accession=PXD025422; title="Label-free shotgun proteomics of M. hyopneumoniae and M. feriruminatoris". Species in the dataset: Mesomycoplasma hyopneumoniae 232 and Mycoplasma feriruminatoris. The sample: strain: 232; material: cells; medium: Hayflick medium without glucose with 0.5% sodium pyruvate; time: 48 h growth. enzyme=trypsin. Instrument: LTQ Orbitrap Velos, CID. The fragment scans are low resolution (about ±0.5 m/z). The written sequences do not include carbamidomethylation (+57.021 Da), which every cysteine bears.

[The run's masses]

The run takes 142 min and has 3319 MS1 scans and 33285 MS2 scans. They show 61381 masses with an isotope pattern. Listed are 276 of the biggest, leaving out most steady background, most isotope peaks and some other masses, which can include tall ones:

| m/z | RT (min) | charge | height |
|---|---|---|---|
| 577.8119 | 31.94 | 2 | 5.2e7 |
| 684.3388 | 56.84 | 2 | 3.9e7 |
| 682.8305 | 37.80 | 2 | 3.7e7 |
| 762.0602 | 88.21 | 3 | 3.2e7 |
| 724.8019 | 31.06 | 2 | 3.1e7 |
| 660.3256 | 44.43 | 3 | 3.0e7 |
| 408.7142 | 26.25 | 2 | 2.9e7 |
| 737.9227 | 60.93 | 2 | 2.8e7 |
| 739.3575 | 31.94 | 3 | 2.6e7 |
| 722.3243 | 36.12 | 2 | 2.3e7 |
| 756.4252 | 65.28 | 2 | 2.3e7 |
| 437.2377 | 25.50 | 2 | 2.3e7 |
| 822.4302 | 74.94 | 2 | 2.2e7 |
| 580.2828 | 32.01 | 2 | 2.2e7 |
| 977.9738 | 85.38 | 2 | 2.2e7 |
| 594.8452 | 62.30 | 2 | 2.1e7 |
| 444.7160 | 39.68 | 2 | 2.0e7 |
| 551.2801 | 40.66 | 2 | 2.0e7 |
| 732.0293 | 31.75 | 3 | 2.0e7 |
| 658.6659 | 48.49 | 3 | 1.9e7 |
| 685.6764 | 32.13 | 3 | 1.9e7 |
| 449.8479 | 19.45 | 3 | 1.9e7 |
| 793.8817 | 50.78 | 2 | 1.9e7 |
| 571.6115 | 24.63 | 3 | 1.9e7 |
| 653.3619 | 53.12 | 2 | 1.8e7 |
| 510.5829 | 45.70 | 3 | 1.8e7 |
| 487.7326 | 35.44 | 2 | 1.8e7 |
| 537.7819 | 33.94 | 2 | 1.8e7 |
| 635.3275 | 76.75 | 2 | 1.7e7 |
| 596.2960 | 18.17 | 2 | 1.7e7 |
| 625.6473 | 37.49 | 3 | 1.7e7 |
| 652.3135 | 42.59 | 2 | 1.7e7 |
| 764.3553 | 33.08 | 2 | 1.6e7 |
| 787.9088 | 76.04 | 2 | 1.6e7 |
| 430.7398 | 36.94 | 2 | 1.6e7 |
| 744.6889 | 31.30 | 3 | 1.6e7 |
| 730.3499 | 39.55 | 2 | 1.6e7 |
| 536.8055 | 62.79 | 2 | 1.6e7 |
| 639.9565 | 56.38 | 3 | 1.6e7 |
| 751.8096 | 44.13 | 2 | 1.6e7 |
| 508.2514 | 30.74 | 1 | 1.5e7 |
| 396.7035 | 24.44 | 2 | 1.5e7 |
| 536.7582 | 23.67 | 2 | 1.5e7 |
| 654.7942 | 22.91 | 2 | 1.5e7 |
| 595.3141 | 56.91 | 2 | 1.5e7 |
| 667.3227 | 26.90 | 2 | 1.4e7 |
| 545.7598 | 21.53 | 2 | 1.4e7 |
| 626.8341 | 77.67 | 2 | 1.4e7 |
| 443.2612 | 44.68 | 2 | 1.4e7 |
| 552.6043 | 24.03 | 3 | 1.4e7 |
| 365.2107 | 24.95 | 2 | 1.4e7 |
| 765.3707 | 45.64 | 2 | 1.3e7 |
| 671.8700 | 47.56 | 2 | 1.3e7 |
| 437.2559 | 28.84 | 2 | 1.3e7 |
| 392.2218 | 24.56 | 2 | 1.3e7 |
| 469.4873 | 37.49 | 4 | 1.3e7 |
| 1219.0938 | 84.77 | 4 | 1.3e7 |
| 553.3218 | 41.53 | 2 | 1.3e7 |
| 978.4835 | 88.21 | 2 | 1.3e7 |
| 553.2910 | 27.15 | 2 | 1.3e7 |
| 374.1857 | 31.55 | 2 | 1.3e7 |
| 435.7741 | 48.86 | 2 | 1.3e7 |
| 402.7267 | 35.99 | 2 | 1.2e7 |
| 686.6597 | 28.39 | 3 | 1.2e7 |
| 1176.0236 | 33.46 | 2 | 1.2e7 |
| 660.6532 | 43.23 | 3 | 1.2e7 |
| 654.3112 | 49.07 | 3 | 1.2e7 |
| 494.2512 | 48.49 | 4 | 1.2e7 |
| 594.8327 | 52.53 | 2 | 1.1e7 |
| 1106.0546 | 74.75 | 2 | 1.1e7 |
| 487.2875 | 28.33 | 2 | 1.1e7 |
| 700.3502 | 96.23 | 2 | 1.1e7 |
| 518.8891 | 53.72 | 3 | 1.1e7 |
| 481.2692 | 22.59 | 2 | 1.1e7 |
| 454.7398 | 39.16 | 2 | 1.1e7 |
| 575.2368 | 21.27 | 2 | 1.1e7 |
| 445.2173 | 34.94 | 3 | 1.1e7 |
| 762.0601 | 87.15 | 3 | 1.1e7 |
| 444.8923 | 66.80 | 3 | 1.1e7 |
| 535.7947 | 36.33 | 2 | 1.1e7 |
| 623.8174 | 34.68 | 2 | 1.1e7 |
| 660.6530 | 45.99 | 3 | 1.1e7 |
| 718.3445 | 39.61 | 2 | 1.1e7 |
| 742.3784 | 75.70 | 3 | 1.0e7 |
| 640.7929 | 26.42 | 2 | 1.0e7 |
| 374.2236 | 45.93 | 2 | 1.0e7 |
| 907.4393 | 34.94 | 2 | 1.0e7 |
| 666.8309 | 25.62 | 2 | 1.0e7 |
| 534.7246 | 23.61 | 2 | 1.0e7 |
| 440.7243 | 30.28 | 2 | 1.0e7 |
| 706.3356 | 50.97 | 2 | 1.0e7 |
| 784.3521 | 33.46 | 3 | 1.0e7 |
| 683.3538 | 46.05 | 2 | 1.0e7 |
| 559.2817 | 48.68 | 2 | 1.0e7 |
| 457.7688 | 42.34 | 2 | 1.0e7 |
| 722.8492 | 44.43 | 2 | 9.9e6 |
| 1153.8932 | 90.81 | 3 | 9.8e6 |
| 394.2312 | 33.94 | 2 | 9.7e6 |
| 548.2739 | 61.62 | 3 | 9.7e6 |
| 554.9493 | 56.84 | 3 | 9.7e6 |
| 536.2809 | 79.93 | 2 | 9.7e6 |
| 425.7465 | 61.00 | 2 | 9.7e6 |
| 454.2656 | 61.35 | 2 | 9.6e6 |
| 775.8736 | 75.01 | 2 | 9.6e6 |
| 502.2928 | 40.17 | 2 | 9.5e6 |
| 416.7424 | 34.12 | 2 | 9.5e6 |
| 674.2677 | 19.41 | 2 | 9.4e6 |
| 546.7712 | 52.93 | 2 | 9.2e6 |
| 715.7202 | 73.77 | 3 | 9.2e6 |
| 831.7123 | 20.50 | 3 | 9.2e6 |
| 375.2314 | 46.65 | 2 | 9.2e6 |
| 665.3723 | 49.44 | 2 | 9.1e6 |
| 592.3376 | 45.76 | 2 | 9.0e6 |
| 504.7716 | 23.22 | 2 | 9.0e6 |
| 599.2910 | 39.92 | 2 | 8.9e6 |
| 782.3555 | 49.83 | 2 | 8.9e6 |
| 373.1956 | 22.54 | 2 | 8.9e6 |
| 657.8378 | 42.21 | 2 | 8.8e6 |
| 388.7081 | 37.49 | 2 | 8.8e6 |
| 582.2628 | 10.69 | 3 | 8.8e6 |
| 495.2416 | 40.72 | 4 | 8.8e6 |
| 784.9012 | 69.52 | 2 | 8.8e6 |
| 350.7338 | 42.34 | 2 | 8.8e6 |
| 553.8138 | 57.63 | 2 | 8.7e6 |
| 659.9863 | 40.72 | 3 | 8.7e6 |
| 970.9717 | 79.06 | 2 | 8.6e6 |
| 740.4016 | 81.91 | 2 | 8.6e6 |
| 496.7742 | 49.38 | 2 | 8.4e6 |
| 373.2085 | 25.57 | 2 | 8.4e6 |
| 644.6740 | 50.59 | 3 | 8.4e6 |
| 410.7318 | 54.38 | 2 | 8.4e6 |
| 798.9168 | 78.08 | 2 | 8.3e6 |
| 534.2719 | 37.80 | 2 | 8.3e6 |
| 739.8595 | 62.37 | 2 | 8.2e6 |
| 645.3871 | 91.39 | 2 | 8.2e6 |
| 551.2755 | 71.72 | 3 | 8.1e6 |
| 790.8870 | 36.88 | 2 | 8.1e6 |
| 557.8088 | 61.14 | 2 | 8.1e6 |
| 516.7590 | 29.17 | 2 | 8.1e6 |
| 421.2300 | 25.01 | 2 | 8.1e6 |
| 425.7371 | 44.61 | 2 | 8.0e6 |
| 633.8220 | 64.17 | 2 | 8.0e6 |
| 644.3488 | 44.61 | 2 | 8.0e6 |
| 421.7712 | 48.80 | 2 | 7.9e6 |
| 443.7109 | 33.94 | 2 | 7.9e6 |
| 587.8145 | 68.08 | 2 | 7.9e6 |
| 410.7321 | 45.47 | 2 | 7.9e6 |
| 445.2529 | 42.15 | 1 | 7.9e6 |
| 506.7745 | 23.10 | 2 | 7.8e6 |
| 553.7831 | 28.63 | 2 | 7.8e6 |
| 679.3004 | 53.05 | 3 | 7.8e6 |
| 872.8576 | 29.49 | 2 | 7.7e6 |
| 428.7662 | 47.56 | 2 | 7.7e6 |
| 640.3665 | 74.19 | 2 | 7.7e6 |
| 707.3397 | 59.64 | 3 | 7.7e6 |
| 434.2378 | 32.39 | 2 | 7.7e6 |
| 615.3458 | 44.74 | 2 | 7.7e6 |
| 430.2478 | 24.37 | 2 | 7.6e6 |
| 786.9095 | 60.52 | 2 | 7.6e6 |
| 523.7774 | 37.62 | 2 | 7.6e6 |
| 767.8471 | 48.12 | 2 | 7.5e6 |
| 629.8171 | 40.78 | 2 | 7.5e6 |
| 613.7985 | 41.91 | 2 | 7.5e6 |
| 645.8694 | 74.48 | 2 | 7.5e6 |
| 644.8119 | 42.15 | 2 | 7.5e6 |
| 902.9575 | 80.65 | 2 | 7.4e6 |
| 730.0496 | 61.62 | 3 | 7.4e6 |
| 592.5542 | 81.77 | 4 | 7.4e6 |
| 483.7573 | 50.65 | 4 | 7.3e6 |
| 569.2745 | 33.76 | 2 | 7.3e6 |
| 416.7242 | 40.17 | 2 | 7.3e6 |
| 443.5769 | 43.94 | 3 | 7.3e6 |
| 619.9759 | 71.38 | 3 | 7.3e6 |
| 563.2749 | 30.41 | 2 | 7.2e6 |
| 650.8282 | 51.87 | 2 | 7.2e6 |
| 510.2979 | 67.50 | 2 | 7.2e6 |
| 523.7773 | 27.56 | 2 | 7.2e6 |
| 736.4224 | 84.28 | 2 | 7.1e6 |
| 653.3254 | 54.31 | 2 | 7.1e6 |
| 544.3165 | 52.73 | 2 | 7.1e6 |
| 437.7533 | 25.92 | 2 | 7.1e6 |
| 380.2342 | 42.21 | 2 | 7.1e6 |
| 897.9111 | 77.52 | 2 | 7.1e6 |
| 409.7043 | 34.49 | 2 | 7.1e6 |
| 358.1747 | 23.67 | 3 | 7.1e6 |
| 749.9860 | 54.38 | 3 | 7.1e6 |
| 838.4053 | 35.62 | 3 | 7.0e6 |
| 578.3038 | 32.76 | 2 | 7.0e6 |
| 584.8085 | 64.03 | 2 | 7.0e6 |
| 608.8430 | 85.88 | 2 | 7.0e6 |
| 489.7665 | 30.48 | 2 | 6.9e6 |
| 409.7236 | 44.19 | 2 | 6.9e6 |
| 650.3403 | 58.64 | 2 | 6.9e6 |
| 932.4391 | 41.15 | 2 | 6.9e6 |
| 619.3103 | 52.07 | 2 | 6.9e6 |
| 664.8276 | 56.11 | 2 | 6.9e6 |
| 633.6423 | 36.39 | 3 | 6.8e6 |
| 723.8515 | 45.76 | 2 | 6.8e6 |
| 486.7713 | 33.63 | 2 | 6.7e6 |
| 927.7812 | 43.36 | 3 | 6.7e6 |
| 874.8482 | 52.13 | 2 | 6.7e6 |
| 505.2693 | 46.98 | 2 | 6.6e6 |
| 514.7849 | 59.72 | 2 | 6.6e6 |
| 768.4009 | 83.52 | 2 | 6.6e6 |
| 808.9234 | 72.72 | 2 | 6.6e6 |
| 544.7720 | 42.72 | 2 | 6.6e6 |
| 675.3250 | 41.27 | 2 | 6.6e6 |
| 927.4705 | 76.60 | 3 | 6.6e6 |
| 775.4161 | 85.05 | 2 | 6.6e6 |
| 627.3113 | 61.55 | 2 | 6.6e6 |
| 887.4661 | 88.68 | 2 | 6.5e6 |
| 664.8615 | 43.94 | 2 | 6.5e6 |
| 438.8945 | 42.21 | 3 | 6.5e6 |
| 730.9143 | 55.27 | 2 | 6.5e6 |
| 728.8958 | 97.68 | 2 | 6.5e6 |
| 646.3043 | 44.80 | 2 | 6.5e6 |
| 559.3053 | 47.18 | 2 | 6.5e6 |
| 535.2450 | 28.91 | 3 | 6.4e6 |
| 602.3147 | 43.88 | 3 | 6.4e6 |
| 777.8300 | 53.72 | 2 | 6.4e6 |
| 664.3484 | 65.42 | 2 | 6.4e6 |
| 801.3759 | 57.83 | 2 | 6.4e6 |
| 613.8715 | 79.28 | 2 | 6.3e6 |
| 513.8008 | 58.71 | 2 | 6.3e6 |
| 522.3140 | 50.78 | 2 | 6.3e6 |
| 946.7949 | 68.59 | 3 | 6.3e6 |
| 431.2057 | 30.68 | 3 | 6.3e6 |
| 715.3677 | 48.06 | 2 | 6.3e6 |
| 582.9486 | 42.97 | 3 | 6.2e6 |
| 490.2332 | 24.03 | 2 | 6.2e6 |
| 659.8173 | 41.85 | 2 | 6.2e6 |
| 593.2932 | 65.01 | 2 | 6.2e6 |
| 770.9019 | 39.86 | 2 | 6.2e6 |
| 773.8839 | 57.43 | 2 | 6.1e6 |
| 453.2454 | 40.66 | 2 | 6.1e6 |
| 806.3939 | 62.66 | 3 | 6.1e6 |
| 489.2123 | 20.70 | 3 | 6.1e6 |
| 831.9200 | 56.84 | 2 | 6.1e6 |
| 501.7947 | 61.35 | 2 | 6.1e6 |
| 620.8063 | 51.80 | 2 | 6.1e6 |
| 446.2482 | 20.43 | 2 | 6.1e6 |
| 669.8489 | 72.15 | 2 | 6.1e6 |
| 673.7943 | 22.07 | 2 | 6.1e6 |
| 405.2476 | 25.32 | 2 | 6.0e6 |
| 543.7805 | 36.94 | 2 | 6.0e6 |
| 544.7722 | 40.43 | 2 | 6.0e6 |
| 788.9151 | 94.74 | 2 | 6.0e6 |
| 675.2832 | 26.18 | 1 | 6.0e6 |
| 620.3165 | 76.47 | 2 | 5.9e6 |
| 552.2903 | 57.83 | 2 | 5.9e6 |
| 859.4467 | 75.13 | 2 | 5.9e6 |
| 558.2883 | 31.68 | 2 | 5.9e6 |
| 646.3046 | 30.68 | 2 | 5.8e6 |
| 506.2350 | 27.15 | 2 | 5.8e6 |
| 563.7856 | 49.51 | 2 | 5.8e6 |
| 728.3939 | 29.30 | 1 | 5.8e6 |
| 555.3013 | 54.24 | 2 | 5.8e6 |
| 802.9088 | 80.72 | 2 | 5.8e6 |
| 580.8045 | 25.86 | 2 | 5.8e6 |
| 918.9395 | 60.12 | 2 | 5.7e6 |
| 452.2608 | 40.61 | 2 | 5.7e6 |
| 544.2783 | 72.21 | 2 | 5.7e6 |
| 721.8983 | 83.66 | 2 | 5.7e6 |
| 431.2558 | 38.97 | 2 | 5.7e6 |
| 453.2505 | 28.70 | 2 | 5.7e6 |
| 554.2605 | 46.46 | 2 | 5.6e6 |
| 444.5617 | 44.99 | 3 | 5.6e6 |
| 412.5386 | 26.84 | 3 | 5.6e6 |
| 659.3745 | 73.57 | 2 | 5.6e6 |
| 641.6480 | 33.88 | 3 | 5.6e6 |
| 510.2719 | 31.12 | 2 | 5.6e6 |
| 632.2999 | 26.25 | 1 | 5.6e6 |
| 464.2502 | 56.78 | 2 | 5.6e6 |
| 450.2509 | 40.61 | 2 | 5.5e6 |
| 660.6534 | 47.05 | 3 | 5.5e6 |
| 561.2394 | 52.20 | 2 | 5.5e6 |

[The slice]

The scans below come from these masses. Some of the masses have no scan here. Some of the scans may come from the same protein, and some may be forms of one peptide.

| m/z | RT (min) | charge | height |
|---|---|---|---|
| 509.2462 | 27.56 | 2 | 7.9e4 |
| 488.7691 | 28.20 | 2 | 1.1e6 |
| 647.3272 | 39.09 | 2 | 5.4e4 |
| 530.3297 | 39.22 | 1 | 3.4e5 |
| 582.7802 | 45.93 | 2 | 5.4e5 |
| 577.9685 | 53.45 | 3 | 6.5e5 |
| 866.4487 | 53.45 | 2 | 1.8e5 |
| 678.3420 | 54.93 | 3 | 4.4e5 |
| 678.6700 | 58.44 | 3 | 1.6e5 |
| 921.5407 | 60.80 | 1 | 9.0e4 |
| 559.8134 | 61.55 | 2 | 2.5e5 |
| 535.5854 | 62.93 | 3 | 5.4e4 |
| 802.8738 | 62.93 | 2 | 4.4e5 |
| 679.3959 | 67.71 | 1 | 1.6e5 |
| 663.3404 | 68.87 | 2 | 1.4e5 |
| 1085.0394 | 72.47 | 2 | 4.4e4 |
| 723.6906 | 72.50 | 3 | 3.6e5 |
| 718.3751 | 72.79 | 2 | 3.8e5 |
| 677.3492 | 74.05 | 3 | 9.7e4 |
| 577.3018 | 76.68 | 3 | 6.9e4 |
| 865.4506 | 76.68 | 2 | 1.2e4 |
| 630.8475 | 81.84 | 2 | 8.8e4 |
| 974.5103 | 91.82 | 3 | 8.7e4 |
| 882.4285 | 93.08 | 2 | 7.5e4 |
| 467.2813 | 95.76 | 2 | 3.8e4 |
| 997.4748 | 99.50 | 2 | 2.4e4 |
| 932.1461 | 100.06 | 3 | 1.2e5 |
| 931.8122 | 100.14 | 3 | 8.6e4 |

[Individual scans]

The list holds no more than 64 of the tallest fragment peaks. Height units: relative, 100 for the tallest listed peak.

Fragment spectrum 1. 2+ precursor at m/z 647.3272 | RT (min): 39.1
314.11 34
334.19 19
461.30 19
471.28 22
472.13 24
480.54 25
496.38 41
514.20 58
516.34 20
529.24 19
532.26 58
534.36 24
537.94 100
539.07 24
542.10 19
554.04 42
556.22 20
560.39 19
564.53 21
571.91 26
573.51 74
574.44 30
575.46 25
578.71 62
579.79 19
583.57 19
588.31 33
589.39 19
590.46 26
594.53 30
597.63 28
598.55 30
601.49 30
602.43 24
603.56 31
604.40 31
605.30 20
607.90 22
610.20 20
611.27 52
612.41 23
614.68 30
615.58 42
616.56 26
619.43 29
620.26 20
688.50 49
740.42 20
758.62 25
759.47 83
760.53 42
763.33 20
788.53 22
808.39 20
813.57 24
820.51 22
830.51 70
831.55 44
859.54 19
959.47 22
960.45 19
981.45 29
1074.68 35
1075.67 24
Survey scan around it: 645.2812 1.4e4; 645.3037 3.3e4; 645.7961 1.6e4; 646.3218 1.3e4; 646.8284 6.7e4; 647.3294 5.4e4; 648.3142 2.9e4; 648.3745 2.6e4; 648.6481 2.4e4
Explained peaks:
461.30	y4
574.44	y5
688.50	y6
759.47	y7
830.51	y8
959.47	y9
480.54	y9++
1074.68	y10
537.94	y10++
573.51	y11++
334.19	b3
534.36	b5
813.57	y8-NH3
516.34	b5-H2O
760.53	y7 iso1
831.55	y8 iso1
1075.67	y10 iso1
Peptide: FADEAANLEGKK selected as M+1
Est. probability: 99%

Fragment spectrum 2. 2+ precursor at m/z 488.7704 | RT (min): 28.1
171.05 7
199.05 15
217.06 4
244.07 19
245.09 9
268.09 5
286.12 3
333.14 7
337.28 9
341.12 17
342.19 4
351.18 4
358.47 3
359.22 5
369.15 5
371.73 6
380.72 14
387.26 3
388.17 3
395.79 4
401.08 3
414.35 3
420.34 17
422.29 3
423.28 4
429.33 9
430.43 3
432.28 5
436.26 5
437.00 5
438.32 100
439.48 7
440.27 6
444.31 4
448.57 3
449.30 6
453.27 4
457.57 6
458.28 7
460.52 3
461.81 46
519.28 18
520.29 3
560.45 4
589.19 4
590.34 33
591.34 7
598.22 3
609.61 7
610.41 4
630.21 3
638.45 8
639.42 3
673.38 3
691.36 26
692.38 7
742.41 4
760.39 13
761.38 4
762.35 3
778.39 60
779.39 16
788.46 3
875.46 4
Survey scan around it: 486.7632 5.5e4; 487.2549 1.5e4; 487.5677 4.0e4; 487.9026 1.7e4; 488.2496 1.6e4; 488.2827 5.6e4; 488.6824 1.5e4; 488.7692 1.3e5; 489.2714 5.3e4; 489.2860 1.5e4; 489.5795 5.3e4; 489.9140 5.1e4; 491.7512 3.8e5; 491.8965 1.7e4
Explained peaks:
333.14	y3
432.28	y4
519.28	y5
590.34	y6
691.36	y7
778.39	y8
875.46	y9
438.32	y9++
199.05	b2
286.12	b3
387.26	b4
458.28	b5
673.38	y7-H2O
337.28	y7-H2O++
760.39	y8-H2O
380.72	y8-H2O++
429.33	y9-H2O++
268.09	b3-H2O
369.15	b4-H2O
171.05	a2
359.22	a4
520.29	y5 iso1
591.34	y6 iso1
692.38	y7 iso1
779.39	y8 iso1
Peptide: TPSTASVSVK
Est. probability: 99%

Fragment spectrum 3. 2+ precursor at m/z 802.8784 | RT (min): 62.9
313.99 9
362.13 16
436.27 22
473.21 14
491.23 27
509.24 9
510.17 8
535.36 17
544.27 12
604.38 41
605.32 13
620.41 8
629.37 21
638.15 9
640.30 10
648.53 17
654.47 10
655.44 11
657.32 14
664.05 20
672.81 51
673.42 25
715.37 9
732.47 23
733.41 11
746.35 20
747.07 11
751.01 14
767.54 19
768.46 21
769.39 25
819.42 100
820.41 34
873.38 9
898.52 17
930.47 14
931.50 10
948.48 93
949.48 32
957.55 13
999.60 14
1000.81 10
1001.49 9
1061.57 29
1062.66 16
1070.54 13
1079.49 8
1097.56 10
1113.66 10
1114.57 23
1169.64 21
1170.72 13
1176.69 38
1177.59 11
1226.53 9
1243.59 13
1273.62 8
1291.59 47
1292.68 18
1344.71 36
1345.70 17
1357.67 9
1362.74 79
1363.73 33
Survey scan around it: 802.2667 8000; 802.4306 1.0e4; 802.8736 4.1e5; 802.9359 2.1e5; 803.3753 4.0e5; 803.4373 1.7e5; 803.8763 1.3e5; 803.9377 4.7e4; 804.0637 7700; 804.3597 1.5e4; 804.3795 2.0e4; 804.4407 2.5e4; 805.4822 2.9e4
Explained peaks:
362.13	y3
491.23	y4
604.38	y5
732.47	y6
819.42	y7
948.48	y8
1061.57	y9
1176.69	y10
1291.59	y11
1362.74	y12
544.27	b5
657.32	b6
873.38	b8
1001.49	b9
1114.57	b10
1243.59	b11
1357.67	b12
715.37	y6-NH3
930.47	y8-H2O
1273.62	y11-H2O
672.81	y12-H2O++
640.30	b6-NH3
769.39	b7-NH3
1097.56	b10-NH3
1226.53	b11-NH3
629.37	a6
605.32	y5 iso1
733.41	y6 iso1
820.41	y7 iso1
949.48	y8 iso1
1062.66	y9 iso1
1177.59	y10 iso1
1292.68	y11 iso1
1363.73	y12 iso1
Peptide: NQADDLESQLENTK
Est. probability: 90%

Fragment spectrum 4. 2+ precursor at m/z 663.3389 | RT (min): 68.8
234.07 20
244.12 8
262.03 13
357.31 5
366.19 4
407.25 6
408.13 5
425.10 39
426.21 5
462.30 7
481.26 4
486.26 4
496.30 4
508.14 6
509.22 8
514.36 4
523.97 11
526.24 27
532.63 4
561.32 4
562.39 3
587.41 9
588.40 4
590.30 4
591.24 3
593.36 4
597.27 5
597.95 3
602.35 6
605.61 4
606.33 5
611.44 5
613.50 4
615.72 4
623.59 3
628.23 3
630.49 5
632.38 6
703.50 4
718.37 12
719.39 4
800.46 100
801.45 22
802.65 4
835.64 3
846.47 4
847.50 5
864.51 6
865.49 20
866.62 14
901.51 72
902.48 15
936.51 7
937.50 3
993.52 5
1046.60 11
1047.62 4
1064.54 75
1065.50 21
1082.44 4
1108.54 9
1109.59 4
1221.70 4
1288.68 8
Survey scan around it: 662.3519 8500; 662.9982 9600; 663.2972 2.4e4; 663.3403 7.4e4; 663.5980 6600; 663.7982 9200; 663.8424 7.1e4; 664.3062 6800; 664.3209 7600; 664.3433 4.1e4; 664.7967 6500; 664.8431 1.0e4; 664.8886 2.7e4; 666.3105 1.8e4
Explained peaks:
462.30	y4
561.32	y5
632.38	y6
703.50	y7
800.46	y8
901.51	y9
1064.54	y10
262.03	b2
425.10	b3
526.24	b4
864.51	b8
1046.60	y10-H2O
523.97	y10-H2O++
244.12	b2-H2O
407.25	b3-H2O
508.14	b4-H2O
509.22	b4-NH3
846.47	b8-H2O
847.50	b8-NH3
234.07	y2 or a2
426.21	b3 iso1
801.45	y8 iso1
902.48	y9 iso1
1065.50	y10 iso1
Peptide: NFYTPAAVIDSK
Est. probability: 99%

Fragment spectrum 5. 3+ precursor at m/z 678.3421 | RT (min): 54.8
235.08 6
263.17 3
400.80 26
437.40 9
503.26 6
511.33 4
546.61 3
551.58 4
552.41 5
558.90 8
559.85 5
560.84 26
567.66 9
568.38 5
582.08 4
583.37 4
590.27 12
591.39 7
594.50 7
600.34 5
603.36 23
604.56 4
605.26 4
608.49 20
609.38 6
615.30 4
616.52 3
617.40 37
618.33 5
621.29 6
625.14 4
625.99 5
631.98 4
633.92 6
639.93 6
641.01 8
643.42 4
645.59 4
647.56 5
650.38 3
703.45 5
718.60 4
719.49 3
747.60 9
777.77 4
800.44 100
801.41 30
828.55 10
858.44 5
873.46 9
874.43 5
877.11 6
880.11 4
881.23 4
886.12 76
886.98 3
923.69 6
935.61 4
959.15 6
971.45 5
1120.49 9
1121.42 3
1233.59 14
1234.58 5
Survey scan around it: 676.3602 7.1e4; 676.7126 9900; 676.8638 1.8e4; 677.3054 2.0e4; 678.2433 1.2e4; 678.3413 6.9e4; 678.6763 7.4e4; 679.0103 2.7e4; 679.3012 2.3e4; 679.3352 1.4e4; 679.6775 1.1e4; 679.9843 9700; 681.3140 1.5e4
Explained peaks:
503.26	y4
590.27	y5
703.45	y6
800.44	y7
400.80	y7++
828.55	y14++
886.12	y15++
263.17	b2
1120.49	b9
560.84	b9++
1233.59	b10
617.40	b10++
880.11	b15++
608.49	b10-H2O++
235.08	a2
801.41	y7 iso1
1121.42	b9 iso1
1234.58	b10 iso1
Peptide: YVDTNNRQEIPLSPMQK
Est. probability: 99%

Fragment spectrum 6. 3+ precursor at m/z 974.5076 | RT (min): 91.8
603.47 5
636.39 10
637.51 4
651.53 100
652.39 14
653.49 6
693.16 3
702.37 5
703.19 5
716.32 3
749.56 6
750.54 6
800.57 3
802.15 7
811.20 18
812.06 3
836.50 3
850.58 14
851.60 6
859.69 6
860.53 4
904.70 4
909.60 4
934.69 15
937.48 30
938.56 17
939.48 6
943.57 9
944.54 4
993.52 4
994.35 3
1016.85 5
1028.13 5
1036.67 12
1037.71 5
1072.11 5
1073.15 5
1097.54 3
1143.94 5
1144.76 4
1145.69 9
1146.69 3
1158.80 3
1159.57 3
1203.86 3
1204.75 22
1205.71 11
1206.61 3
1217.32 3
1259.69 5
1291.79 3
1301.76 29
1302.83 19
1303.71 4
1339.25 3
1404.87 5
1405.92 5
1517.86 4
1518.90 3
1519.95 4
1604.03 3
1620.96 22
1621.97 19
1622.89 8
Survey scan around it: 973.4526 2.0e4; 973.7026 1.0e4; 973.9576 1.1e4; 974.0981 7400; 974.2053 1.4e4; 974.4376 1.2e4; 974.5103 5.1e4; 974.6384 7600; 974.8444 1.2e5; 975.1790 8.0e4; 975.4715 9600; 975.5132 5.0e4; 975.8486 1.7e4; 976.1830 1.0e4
Explained peaks:
636.39	y5
749.56	y6
850.58	y7
937.48	y8
1036.67	y9
1204.75	y11
1301.76	y12
651.53	y12++
1517.86	y14
1158.80	b11
1404.87	b13
1519.95	b14
1620.96	b15
811.20	b15++
859.69	b16++
1143.94	b22++
934.69	b18-H2O++
943.57	b9 or b18++
637.51	y5 iso1
851.60	y7 iso1
938.56	y8 iso1
1037.71	y9 iso1
1205.71	y11 iso1
1302.83	y12 iso1
1405.92	b13 iso1
1518.90	y14 iso1
1621.97	b15 iso1
Peptide: KVIGFGQNVTNFVDTPPAVSTINFEAR
Est. probability: 99%

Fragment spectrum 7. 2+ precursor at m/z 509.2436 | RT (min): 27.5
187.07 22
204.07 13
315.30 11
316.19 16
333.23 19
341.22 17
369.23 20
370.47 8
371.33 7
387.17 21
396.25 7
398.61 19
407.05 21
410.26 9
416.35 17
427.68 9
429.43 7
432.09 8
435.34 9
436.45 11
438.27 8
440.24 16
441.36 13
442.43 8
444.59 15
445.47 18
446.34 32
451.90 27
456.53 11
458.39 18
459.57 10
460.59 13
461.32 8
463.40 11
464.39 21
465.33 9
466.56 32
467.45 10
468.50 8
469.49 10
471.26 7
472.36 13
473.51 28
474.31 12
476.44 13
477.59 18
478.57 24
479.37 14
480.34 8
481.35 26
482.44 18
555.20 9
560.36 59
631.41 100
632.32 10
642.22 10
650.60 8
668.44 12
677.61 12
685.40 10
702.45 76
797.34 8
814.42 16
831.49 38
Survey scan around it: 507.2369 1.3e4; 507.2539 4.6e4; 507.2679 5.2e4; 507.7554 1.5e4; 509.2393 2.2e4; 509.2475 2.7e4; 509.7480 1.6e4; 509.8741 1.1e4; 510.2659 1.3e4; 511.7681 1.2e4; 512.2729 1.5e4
Explained peaks:
204.07	y2
333.23	y3
446.34	y4
560.36	y5
631.41	y6
702.45	y7
831.49	y8
416.35	y8++
187.07	b2
316.19	b3
387.17	b4
685.40	b7
814.42	b8
429.43	y4-NH3
369.23	b4-H2O
440.24	b5-H2O
797.34	b8-NH3
632.32	y6 iso1
Peptide: ADEAANLEGK
Est. probability: 99%

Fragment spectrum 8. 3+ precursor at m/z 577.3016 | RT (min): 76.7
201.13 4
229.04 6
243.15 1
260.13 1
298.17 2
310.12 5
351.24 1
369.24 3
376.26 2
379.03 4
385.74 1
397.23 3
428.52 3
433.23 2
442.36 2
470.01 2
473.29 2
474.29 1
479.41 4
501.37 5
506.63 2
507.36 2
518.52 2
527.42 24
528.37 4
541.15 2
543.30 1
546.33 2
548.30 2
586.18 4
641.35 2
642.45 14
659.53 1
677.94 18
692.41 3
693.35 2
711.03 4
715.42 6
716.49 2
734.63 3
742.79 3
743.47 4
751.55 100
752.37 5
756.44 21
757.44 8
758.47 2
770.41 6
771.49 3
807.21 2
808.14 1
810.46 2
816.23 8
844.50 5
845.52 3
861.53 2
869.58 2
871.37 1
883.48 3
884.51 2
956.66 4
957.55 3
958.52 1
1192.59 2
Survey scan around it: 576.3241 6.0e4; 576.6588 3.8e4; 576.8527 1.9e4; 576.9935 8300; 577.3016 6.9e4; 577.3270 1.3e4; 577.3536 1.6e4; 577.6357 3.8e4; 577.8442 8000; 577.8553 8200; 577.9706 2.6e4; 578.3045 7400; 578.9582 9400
Explained peaks:
310.12	y2
692.41	y6
642.45	y11++
677.94	y12++
751.55	y13++
816.23	y14++
229.04	b2
376.26	b3
1192.59	b11
711.03	b13++
770.41	b7-H2O
883.48	b8-H2O
442.36	b8-H2O++
201.13	a2
771.49	b7-H2O iso1
884.51	b8-H2O iso1
Peptide: VEFALNNLHPGLDYK
Est. probability: 99%

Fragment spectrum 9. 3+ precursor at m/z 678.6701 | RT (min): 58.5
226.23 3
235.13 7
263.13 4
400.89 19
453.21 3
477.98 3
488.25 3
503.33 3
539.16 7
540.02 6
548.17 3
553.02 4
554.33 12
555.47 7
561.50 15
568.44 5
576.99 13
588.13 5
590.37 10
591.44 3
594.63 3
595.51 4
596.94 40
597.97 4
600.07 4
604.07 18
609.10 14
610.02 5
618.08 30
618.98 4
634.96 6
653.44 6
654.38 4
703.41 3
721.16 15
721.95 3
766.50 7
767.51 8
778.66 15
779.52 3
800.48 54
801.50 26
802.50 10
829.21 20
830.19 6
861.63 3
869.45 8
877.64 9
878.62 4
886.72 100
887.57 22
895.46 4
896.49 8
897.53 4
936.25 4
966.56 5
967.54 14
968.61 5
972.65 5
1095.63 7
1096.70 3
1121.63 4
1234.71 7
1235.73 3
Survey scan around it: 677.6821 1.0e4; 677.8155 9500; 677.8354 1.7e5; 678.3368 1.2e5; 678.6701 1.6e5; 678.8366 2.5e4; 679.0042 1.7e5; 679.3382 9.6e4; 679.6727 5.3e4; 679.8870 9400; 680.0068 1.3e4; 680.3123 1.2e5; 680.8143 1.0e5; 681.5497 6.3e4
Relative to scan 5, the neutral mass is about 0.98 Da heavier. Shared peaks include that scan's b2, y4, y5, y6, y7 and y7++.
Explained peaks:
503.33	y4
590.37	y5
703.41	y6
800.48	y7
400.89	y7++
721.16	y12++
778.66	y13++
829.21	y14++
886.72	y15++
263.13	b2
1121.63	b9
561.50	b9++
1234.71	b10
618.08	b10++
766.50	b13++
576.99	y10-H2O++
877.64	y15-H2O++
609.10	b10-H2O++
235.13	a2
591.44	y5 iso1
801.50	y7 iso1
1235.73	b10 iso1
Peptide: YVDTN[Deamidated]NRQEIPLSPMQK
Est. probability: 55%
Runners-up: YVDTNN[Deamidated]RQEIPLSPMQK, 25%; YVDTNNRQ[Deamidated]EIPLSPMQK, 15%
These differ only in where the modification sits.

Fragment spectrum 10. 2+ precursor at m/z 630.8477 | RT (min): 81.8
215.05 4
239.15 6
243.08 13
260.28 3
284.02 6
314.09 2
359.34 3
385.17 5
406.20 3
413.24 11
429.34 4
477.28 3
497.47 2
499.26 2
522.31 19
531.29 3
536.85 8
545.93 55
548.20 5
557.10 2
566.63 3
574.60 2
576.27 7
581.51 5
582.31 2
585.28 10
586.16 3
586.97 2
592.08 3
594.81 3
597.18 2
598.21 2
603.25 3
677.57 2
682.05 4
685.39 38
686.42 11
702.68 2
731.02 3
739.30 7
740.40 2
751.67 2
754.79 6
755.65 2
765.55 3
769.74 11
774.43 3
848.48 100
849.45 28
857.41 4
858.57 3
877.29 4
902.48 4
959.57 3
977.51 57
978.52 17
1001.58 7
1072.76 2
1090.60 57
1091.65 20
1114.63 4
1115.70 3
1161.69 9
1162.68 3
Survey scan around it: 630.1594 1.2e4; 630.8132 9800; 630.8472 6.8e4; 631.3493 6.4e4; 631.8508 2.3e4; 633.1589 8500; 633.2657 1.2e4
Explained peaks:
260.28	y2
359.34	y3
522.31	y4
685.39	y5
848.48	y6
977.51	y7
1090.60	y8
545.93	y8++
1161.69	y9
413.24	b4
576.27	b5
739.30	b6
902.48	b7
1001.58	b8
1114.63	b9
243.08	y2-NH3
959.57	y7-H2O
385.17	a4
686.42	y5 iso1
740.40	b6 iso1
849.45	y6 iso1
978.52	y7 iso1
1091.65	y8 iso1
1115.70	b9 iso1
1162.68	y9 iso1
Peptide: VALEYYYVLK
Est. probability: 99%

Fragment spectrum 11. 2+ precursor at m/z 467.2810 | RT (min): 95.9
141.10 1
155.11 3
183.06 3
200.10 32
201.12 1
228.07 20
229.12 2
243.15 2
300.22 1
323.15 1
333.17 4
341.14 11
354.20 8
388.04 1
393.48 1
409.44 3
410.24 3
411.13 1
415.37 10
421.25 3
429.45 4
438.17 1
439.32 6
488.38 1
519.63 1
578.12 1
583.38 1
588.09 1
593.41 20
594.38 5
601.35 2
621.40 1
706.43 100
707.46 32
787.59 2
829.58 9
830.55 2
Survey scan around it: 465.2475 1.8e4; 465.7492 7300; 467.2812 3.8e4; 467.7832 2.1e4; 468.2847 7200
Explained peaks:
333.17	y2
593.41	y4
706.43	y5
228.07	b2
341.14	b3
601.35	b5
200.10	a2
594.38	y4 iso1
707.46	y5 iso1
Peptide: NILFLWK
Est. probability: 99%

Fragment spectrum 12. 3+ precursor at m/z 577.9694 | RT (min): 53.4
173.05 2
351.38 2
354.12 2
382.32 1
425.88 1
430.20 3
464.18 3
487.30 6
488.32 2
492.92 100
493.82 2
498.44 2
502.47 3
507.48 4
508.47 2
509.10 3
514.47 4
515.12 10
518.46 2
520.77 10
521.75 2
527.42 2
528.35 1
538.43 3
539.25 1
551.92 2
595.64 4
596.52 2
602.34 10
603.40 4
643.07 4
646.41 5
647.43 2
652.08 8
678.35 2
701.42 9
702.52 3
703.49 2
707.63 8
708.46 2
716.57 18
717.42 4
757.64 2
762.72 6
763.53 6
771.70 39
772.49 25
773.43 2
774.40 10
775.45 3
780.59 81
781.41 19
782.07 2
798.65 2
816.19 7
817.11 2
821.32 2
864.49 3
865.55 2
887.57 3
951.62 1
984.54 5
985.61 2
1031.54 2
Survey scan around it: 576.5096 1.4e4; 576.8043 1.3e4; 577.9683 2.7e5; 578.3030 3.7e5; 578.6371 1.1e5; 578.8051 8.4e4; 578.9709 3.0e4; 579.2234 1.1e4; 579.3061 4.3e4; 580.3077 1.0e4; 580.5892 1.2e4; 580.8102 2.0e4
Explained peaks:
487.30	y5
602.34	y6
701.42	y7
864.49	y8
595.64	y11++
652.08	y12++
716.57	y13++
780.59	y14++
520.77	y14+++
816.19	y15++
430.20	b4
707.63	y13-H2O++
771.70	y14-H2O++
488.32	y5 iso1
603.40	y6 iso1
702.52	y7 iso1
865.55	y8 iso1
Peptide: TAQEIHTSYVDAGIVK
Est. probability: 99%

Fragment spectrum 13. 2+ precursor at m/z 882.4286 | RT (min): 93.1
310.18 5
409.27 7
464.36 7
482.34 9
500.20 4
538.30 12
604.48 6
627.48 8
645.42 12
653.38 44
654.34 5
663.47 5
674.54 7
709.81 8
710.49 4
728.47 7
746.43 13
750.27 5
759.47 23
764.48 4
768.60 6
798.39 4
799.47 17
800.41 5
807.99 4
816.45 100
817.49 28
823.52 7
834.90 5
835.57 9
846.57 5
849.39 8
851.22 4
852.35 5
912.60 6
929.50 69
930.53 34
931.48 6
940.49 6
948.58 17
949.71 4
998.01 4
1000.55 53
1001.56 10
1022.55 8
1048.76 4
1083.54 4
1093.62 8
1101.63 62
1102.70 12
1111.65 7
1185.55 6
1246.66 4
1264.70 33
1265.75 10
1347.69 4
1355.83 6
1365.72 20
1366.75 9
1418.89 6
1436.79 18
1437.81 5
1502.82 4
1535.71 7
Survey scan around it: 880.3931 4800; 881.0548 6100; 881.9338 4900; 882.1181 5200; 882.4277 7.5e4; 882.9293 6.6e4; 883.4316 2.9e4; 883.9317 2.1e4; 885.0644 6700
Explained peaks:
409.27	y3
538.30	y4
653.38	y5
816.45	y6
929.50	y7
1000.55	y8
1101.63	y9
1264.70	y10
1365.72	y11
1436.79	y12
1535.71	y13
768.60	y13++
663.47	b6
764.48	b7
835.57	b8
948.58	b9
1111.65	b10
1355.83	b12
1502.82	b13
798.39	y6-H2O
799.47	y6-NH3
1246.66	y10-H2O
1347.69	y11-H2O
1418.89	y12-H2O
759.47	y13-H2O++
310.18	b3-H2O
482.34	b5-H2O
645.42	b6-H2O
746.43	b7-H2O
1093.62	b10-H2O
654.34	y5 iso1
800.41	y6-NH3 iso1
930.53	y7 iso1
949.71	b9 iso1
1001.56	y8 iso1
1102.70	y9 iso1
1265.75	y10 iso1
1366.75	y11 iso1
1437.81	y12 iso1
Peptide: EVVATYTAIYDEFSR
Est. probability: 99%

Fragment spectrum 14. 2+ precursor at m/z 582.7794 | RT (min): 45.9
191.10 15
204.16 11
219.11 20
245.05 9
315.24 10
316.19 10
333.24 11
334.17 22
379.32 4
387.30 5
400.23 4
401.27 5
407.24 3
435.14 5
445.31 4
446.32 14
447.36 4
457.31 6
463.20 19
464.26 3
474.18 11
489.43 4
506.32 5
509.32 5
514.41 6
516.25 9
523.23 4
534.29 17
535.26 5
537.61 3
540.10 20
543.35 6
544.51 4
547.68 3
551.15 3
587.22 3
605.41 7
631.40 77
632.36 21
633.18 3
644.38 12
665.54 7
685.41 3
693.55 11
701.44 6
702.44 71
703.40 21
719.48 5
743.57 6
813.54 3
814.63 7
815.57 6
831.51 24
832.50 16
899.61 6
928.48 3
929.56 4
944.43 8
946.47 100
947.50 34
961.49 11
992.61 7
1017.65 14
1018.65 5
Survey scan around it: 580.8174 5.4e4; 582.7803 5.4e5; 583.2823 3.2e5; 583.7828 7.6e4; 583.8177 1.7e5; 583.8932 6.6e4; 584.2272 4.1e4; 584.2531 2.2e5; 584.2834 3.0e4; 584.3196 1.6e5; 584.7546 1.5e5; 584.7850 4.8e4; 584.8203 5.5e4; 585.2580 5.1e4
Compared with scan 7, this peptide measures about 147.07 Da heavier. Shared peaks include scan 7's y2, y3, y4, y6, y7 and y8. Moved by the same mass: that scan's b2 to 334.17 (b3 here), b3 to 463.20 (b4 here), b4 to 534.29 (b5 here), b8 to 961.49 (b9 here).
Explained peaks:
204.16	y2
333.24	y3
446.32	y4
631.40	y6
702.44	y7
831.51	y8
946.47	y9
1017.65	y10
509.32	y10++
219.11	b2
334.17	b3
463.20	b4
534.29	b5
605.41	b6
719.48	b7
961.49	b9
315.24	y3-H2O
543.35	y5-NH3
685.41	y7-NH3
813.54	y8-H2O
928.48	y9-H2O
929.56	y9-NH3
445.31	b4-H2O
516.25	b5-H2O
587.22	b6-H2O
701.44	b7-H2O
944.43	b9-NH3
191.10	a2
506.32	a5
447.36	y4 iso1
464.26	b4 iso1
535.26	b5 iso1
632.36	y6 iso1
703.40	y7 iso1
947.50	y9 iso1
Peptide: FADEAANLEGK
Est. probability: 99%

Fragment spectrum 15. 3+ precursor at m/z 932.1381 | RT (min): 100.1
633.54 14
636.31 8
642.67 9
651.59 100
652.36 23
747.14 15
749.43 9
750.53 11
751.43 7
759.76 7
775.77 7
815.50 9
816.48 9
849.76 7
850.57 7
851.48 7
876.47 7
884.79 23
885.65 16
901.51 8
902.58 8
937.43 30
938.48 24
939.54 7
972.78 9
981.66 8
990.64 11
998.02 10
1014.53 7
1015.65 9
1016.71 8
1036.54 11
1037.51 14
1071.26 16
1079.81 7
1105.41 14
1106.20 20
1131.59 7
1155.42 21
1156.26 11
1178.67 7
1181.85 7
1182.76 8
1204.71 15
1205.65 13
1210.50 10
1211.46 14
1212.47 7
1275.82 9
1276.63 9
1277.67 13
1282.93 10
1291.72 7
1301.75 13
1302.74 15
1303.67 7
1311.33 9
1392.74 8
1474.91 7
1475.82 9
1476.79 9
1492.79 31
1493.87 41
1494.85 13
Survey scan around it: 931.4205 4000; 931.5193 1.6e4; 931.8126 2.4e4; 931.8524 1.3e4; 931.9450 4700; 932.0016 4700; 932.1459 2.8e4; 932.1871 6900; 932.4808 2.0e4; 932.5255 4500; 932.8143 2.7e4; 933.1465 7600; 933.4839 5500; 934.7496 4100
Explained peaks:
636.31	y5
749.43	y6
850.57	y7
937.43	y8
1036.54	y9
1204.71	y11
1301.75	y12
651.59	y12++
1291.72	y24++
1178.67	b11
1277.67	b12
1392.74	b13
1493.87	b14
1210.50	b23++
750.53	y14-H2O++
1071.26	b21-H2O++
1205.65	y11 iso1
1494.85	b14 iso1
Peptide: VIGFGQN[Deamidated]VTNFVDTPPAVSTINFEAR
Est. probability: 45%
Runners-up: VIGFGQNVTN[Deamidated]FVDTPPAVSTINFEAR, 30%; VIGFGQ[Deamidated]NVTNFVDTPPAVSTINFEAR, 15%
These differ only in where the modification sits.

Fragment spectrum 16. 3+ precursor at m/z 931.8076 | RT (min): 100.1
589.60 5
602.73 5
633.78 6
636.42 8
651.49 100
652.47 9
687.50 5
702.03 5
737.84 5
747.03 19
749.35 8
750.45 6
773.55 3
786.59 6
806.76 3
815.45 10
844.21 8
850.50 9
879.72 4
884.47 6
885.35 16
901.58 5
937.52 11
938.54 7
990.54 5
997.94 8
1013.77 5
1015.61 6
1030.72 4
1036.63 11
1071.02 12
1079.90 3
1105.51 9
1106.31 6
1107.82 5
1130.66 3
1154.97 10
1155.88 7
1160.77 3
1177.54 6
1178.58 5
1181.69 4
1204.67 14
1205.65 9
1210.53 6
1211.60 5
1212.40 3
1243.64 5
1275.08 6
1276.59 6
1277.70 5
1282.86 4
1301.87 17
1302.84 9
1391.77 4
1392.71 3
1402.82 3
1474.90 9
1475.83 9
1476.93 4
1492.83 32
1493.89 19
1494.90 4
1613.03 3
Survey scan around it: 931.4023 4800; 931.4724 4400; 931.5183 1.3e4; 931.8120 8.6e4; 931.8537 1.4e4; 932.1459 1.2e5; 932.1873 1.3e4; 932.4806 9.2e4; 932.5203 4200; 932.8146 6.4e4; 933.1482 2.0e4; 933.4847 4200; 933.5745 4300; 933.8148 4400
Against scan 6, this peptide measures about 128.10 Da lighter. The peaks in common include that scan's y5, y6, y7, y8, y9, y11 and y12++. Moved by the same mass, divided by the ion's charge: that scan's b13 to 1276.59 (b12 here), b14 to 1391.77 (b13 here), b15 to 1492.83 (b14 here), b15++ to 747.03 (b14++ here).
Explained peaks:
636.42	y5
749.35	y6
850.50	y7
937.52	y8
1036.63	y9
1204.67	y11
651.49	y12++
1402.82	y13
702.03	y13++
815.45	b8
1177.54	b11
1276.59	b12
1391.77	b13
1492.83	b14
747.03	b14++
844.21	b16++
786.59	b15-H2O++
938.54	y8 iso1
1178.58	b11 iso1
1205.65	y11 iso1
1277.70	b12 iso1
1392.71	b13 iso1
1493.89	b14 iso1
Peptide: VIGFGQNVTNFVDTPPAVSTINFEAR
Est. probability: 99%

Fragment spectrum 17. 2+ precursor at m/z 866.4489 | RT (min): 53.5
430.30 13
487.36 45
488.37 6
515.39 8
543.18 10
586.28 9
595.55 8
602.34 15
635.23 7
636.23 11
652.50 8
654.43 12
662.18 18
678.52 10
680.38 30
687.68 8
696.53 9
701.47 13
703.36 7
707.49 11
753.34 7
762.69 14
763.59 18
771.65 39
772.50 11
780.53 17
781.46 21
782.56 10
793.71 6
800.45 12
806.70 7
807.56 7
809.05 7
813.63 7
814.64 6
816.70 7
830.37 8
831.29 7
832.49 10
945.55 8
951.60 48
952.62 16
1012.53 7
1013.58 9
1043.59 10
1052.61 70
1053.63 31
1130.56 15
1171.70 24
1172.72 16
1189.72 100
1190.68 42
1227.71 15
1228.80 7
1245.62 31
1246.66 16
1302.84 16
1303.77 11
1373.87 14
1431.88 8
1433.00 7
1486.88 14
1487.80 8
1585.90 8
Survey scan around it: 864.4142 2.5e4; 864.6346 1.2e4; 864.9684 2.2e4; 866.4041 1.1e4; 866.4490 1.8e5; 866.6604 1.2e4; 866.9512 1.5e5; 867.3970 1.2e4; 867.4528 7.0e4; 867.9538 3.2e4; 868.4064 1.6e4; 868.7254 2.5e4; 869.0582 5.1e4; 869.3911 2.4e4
The same neutral mass as scan 12, in a different charge state and at about the same time. Recurring here: scan 12's b4, y5, y6, y7, y11++ and y14++.
Explained peaks:
487.36	y5
602.34	y6
701.47	y7
951.60	y9
1052.61	y10
1189.72	y11
595.55	y11++
1302.84	y12
1431.88	y13
780.53	y14++
430.30	b4
543.18	b5
680.38	b6
781.46	b7
1130.56	b10
1245.62	b11
1486.88	b14
1585.90	b15
1171.70	y11-H2O
771.65	y14-H2O++
1013.58	b9-H2O
1227.71	b11-H2O
515.39	a5
753.34	a7
488.37	y5 iso1
782.56	b7 iso1
952.62	y9 iso1
1053.63	y10 iso1
1172.72	y11-H2O iso1
1190.68	y11 iso1
1228.80	b11-H2O iso1
1246.66	b11 iso1
1303.77	y12 iso1
1433.00	y13 iso1
1487.80	b14 iso1
Peptide: TAQEIHTSYVDAGIVK
Est. probability: 99%

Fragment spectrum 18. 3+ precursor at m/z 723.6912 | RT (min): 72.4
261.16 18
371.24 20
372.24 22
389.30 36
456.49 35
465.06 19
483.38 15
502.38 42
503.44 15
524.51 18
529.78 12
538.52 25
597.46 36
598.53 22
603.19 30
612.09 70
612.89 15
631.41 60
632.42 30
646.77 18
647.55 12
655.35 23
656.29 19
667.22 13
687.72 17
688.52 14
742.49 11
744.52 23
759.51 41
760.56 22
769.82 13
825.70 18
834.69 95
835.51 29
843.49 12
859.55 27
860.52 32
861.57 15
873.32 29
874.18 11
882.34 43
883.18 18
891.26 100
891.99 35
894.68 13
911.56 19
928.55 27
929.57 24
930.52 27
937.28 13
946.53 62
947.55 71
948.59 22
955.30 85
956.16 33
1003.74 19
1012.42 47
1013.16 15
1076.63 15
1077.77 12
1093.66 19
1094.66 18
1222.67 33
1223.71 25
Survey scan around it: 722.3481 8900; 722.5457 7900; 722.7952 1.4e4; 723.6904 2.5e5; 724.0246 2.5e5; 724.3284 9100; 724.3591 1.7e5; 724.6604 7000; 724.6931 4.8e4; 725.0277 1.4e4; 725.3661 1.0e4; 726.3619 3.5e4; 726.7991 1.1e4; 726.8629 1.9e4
Explained peaks:
261.16	y2
389.30	y3
502.38	y4
631.41	y5
759.51	y6
860.52	y7
947.55	y8
1076.63	y9
483.38	b4
597.46	b5
744.52	b6
859.55	b7
946.53	b8
1093.66	b9
1222.67	b10
612.09	b10++
655.35	b11++
769.82	b13++
834.69	b14++
891.26	b15++
955.30	b16++
1012.42	b17++
371.24	y3-H2O
372.24	y3-NH3
742.49	y6-NH3
843.49	y7-NH3
930.52	y8-NH3
928.55	b8-H2O
825.70	b14-H2O++
503.44	y4 iso1
632.42	y5 iso1
760.56	y6 iso1
861.57	y7 iso1
948.59	y8 iso1
1077.77	y9 iso1
Peptide: RVNINFDSFESTQELQNK
Est. probability: 99%

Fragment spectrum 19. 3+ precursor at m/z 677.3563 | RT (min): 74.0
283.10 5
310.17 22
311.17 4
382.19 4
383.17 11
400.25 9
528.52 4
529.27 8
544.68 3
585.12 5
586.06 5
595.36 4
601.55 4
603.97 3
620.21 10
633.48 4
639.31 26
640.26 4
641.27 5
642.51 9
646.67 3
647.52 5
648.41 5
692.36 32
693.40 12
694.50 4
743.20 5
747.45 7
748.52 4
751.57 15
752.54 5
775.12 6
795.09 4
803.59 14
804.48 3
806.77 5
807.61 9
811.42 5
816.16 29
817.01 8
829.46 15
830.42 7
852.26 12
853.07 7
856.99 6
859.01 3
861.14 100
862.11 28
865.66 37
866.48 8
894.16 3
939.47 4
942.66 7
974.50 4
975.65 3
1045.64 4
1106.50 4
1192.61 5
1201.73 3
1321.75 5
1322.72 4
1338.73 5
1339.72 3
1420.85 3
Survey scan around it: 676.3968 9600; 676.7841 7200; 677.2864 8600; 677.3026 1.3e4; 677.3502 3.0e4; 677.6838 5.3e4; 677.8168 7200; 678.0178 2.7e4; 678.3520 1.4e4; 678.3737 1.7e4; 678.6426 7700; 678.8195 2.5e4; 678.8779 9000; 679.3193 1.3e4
Compared with scan 8, the neutral mass is about 300.16 Da heavier. Recurring here: scan 8's y2, y6, y11++, y13++ and y14++. Moved by the same mass, divided by the ion's charge: scan 8's b2 to 529.27 (b5 here), b13++ to 861.14 (b16++ here).
Explained peaks:
310.17	y2
595.36	y5
692.36	y6
829.46	y7
586.06	y10++
642.51	y11++
751.57	y13++
816.16	y14++
865.66	y15++
620.21	y16+++
639.31	y17+++
400.25	b4
529.27	b5
747.45	b7
974.50	b9
1201.73	b11
601.55	b11++
1338.73	b12
803.59	b15++
861.14	b16++
811.42	y7-H2O
283.10	b3-H2O
382.19	b4-H2O
383.17	b4-NH3
852.26	b16-H2O++
693.40	y6 iso1
748.52	b7 iso1
830.42	y7 iso1
975.65	b9 iso1
1339.72	b12 iso1
Peptide: DGKVEFALNNLHPGLDYK
Est. probability: 90%

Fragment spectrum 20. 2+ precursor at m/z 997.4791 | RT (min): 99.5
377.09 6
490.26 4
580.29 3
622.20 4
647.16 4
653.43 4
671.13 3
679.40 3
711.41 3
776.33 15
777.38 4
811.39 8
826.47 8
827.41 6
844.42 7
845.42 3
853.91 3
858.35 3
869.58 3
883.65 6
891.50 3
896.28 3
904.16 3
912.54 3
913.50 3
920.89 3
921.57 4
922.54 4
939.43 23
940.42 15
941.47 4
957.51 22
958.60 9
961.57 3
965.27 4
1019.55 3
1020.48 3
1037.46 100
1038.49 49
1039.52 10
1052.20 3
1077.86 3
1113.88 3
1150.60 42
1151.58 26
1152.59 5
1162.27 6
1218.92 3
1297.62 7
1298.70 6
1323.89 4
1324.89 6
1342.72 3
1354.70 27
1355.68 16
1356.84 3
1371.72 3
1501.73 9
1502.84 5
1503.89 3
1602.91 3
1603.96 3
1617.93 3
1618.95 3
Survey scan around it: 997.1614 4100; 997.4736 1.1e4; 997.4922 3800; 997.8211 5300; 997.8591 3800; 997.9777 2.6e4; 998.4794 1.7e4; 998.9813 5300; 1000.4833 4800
Explained peaks:
377.09	y3
490.26	y4
653.43	y5
811.39	y7
940.42	y8
1037.46	y9
1150.60	y10
1297.62	y11
1354.70	y12
1501.73	y13
1602.91	y14
844.42	b7
957.51	b8
1617.93	b14
1019.55	y9-H2O
622.20	b5-H2O
679.40	b6-H2O
826.47	b7-H2O
939.43	b8-H2O
845.42	b7 iso1
941.47	y8 iso1
958.60	b8 iso1
1038.49	y9 iso1
1151.58	y10 iso1
1298.70	y11 iso1
1355.68	y12 iso1
1502.84	y13 iso1
1603.96	y14 iso1
1618.95	b14 iso1
Peptide: VEYTFGFLPESAYLN[Deamidated]DK
Est. probability: 95%

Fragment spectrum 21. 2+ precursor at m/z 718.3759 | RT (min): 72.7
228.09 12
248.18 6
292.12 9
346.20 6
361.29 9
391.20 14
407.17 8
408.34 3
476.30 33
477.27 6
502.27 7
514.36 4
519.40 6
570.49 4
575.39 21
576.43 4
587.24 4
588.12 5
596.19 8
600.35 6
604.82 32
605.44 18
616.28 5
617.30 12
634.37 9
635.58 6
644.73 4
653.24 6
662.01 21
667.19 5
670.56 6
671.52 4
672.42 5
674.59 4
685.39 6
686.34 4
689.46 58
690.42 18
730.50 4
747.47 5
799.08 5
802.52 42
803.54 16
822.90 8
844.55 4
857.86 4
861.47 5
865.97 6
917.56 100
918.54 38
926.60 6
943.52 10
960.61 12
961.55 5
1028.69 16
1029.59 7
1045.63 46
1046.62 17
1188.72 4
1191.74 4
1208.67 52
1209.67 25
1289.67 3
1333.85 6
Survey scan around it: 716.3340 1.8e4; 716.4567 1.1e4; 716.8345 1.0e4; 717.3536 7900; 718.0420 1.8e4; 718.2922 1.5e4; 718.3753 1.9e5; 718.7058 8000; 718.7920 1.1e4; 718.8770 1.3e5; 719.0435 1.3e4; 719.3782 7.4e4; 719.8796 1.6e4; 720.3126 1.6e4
Explained peaks:
248.18	y2
361.29	y3
476.30	y4
575.39	y5
689.46	y6
802.52	y7
917.56	y8
1045.63	y9
1208.67	y10
604.82	y10++
662.01	y11++
228.09	b2
391.20	b3
519.40	b4
634.37	b5
747.47	b6
861.47	b7
960.61	b8
1188.72	b10
1289.67	b11
672.42	y6-NH3
1191.74	y10-NH3
502.27	b4-NH3
616.28	b5-H2O
617.30	b5-NH3
730.50	b6-NH3
844.55	b7-NH3
943.52	b8-NH3
477.27	y4 iso1
576.43	y5 iso1
690.42	y6 iso1
803.54	y7 iso1
918.54	y8 iso1
961.55	b8 iso1
1046.62	y9 iso1
1209.67	y10 iso1
Peptide: LNYQDLNVDLTK
Est. probability: 99%

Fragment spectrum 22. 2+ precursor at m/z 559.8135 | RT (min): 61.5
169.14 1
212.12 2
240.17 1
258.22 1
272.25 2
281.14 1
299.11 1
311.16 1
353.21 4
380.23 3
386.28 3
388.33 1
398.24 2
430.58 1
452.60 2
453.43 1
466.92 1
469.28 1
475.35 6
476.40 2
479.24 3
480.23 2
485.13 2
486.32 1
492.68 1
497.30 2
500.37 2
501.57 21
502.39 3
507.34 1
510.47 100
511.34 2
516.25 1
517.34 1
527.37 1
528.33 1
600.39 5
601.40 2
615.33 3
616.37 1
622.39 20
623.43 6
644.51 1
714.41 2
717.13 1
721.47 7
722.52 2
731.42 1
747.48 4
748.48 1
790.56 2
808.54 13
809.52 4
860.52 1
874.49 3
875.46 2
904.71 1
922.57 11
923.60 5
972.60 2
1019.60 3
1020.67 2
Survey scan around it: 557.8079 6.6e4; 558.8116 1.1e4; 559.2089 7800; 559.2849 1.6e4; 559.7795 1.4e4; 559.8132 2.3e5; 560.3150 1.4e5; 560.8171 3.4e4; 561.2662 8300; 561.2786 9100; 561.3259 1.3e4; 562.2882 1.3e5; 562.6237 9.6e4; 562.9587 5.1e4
Explained peaks:
475.35	y4
622.39	y5
721.47	y6
808.54	y7
922.57	y8
1019.60	y9
510.47	y9++
972.60	b9
501.57	y9-H2O++
380.23	b4-H2O
479.24	b5-H2O
476.40	y4 iso1
623.43	y5 iso1
722.52	y6 iso1
809.52	y7 iso1
923.60	y8 iso1
1020.67	y9 iso1
Peptide: VPNSVFSLQK
Est. probability: 99%

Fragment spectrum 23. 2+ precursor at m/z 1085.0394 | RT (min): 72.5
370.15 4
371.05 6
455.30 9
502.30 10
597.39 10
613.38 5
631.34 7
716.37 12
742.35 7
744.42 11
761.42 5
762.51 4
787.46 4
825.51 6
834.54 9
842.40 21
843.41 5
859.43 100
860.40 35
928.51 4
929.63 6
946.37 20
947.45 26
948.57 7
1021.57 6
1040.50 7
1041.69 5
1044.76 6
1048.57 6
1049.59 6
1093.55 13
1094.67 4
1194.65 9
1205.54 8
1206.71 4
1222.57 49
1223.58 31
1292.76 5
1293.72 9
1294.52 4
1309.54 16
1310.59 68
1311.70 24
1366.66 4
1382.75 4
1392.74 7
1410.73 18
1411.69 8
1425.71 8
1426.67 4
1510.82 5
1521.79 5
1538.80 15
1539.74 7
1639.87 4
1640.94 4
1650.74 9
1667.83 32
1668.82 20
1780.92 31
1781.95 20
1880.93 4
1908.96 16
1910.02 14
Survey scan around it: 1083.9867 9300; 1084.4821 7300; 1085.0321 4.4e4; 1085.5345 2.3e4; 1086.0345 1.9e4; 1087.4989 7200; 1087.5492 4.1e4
Same neutral mass as scan 18, at another charge and at about the same time. Recurring here: scan 18's b7, b8, b9, b10, b14++, y4, y5 and y8.
Explained peaks:
502.30	y4
631.34	y5
947.45	y8
1223.58	y10
1310.59	y11
1425.71	y12
370.15	b3
597.39	b5
744.42	b6
859.43	b7
946.37	b8
1093.55	b9
1222.57	b10
1309.54	b11
1410.73	b12
1538.80	b13
1667.83	b14
834.54	b14++
1780.92	b15
1908.96	b16
613.38	y5-H2O
742.35	y6-NH3
928.51	b8-H2O
1392.74	b12-H2O
1521.79	b13-NH3
1650.74	b14-NH3
455.30	a4
716.37	a6
1194.65	a10
1382.75	a12
1510.82	a13
1880.93	a16
842.40	b7-NH3 or y7-H2O
948.57	y8 iso1
1094.67	b9 iso1
1311.70	y11 iso1
1411.69	b12 iso1
1426.67	y12 iso1
1539.74	b13 iso1
1668.82	b14 iso1
1781.95	b15 iso1
1910.02	b16 iso1
Peptide: RVNINFDSFESTQELQNK
Est. probability: 90%

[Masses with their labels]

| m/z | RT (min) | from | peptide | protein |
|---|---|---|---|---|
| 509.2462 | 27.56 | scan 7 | ADEAANLEGK | mhp447 |
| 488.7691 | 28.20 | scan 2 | TPSTASVSVK | mhp447 |
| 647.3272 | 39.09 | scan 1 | FADEAANLEGKK selected as M+1 | mhp447 |
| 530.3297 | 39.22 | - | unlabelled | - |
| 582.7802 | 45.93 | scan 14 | FADEAANLEGK | mhp447 |
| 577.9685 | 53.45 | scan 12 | TAQEIHTSYVDAGIVK | mhp447 |
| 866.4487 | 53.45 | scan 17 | TAQEIHTSYVDAGIVK | mhp447 |
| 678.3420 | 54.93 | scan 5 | YVDTNNRQEIPLSPMQK | mhp447 |
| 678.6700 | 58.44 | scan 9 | YVDTN[Deamidated]NRQEIPLSPMQK (site uncertain) | mhp447 |
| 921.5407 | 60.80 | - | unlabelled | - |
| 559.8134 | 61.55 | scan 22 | VPNSVFSLQK | mhp447 |
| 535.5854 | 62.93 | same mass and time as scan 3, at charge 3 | NQADDLESQLENTK | mhp447 |
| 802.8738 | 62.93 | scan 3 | NQADDLESQLENTK | mhp447 |
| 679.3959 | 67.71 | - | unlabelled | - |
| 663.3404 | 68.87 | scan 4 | NFYTPAAVIDSK | mhp447 |
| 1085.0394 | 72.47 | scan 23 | RVNINFDSFESTQELQNK | mhp447 |
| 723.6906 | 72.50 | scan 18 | RVNINFDSFESTQELQNK | mhp447 |
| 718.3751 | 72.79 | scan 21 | LNYQDLNVDLTK | mhp447 |
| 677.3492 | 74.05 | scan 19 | DGKVEFALNNLHPGLDYK | mhp447 |
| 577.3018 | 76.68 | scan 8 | VEFALNNLHPGLDYK | mhp447 |
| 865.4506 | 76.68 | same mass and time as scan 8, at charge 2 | VEFALNNLHPGLDYK | mhp447 |
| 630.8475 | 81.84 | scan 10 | VALEYYYVLK | mhp447 |
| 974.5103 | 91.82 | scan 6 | KVIGFGQNVTNFVDTPPAVSTINFEAR | mhp447 |
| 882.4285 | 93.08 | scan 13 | EVVATYTAIYDEFSR | mhp447 |
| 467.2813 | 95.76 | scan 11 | NILFLWK | mhp447 |
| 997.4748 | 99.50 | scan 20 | VEYTFGFLPESAYLN[Deamidated]DK | mhp447 |
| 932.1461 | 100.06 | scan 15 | VIGFGQN[Deamidated]VTNFVDTPPAVSTINFEAR (site uncertain) | mhp447 |
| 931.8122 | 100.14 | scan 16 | VIGFGQNVTNFVDTPPAVSTINFEAR | mhp447 |

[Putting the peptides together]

- Scans 1, 2, 3, 4, 5, 6, 7, 8, 9, 10, 11, 12, 13, 14, 15, 16, 17, 18, 19, 20, 21, 22 and 23: 19 peptides of DUF1410 domain-containing protein (mhp447, Q600K8, Mesomycoplasma hyopneumoniae). These scans cover residues 80-91, 97-111, 146-252, 258-274, 318-335, 395-406, 482-491, 498-504 and 538-554 of its 3969 residues.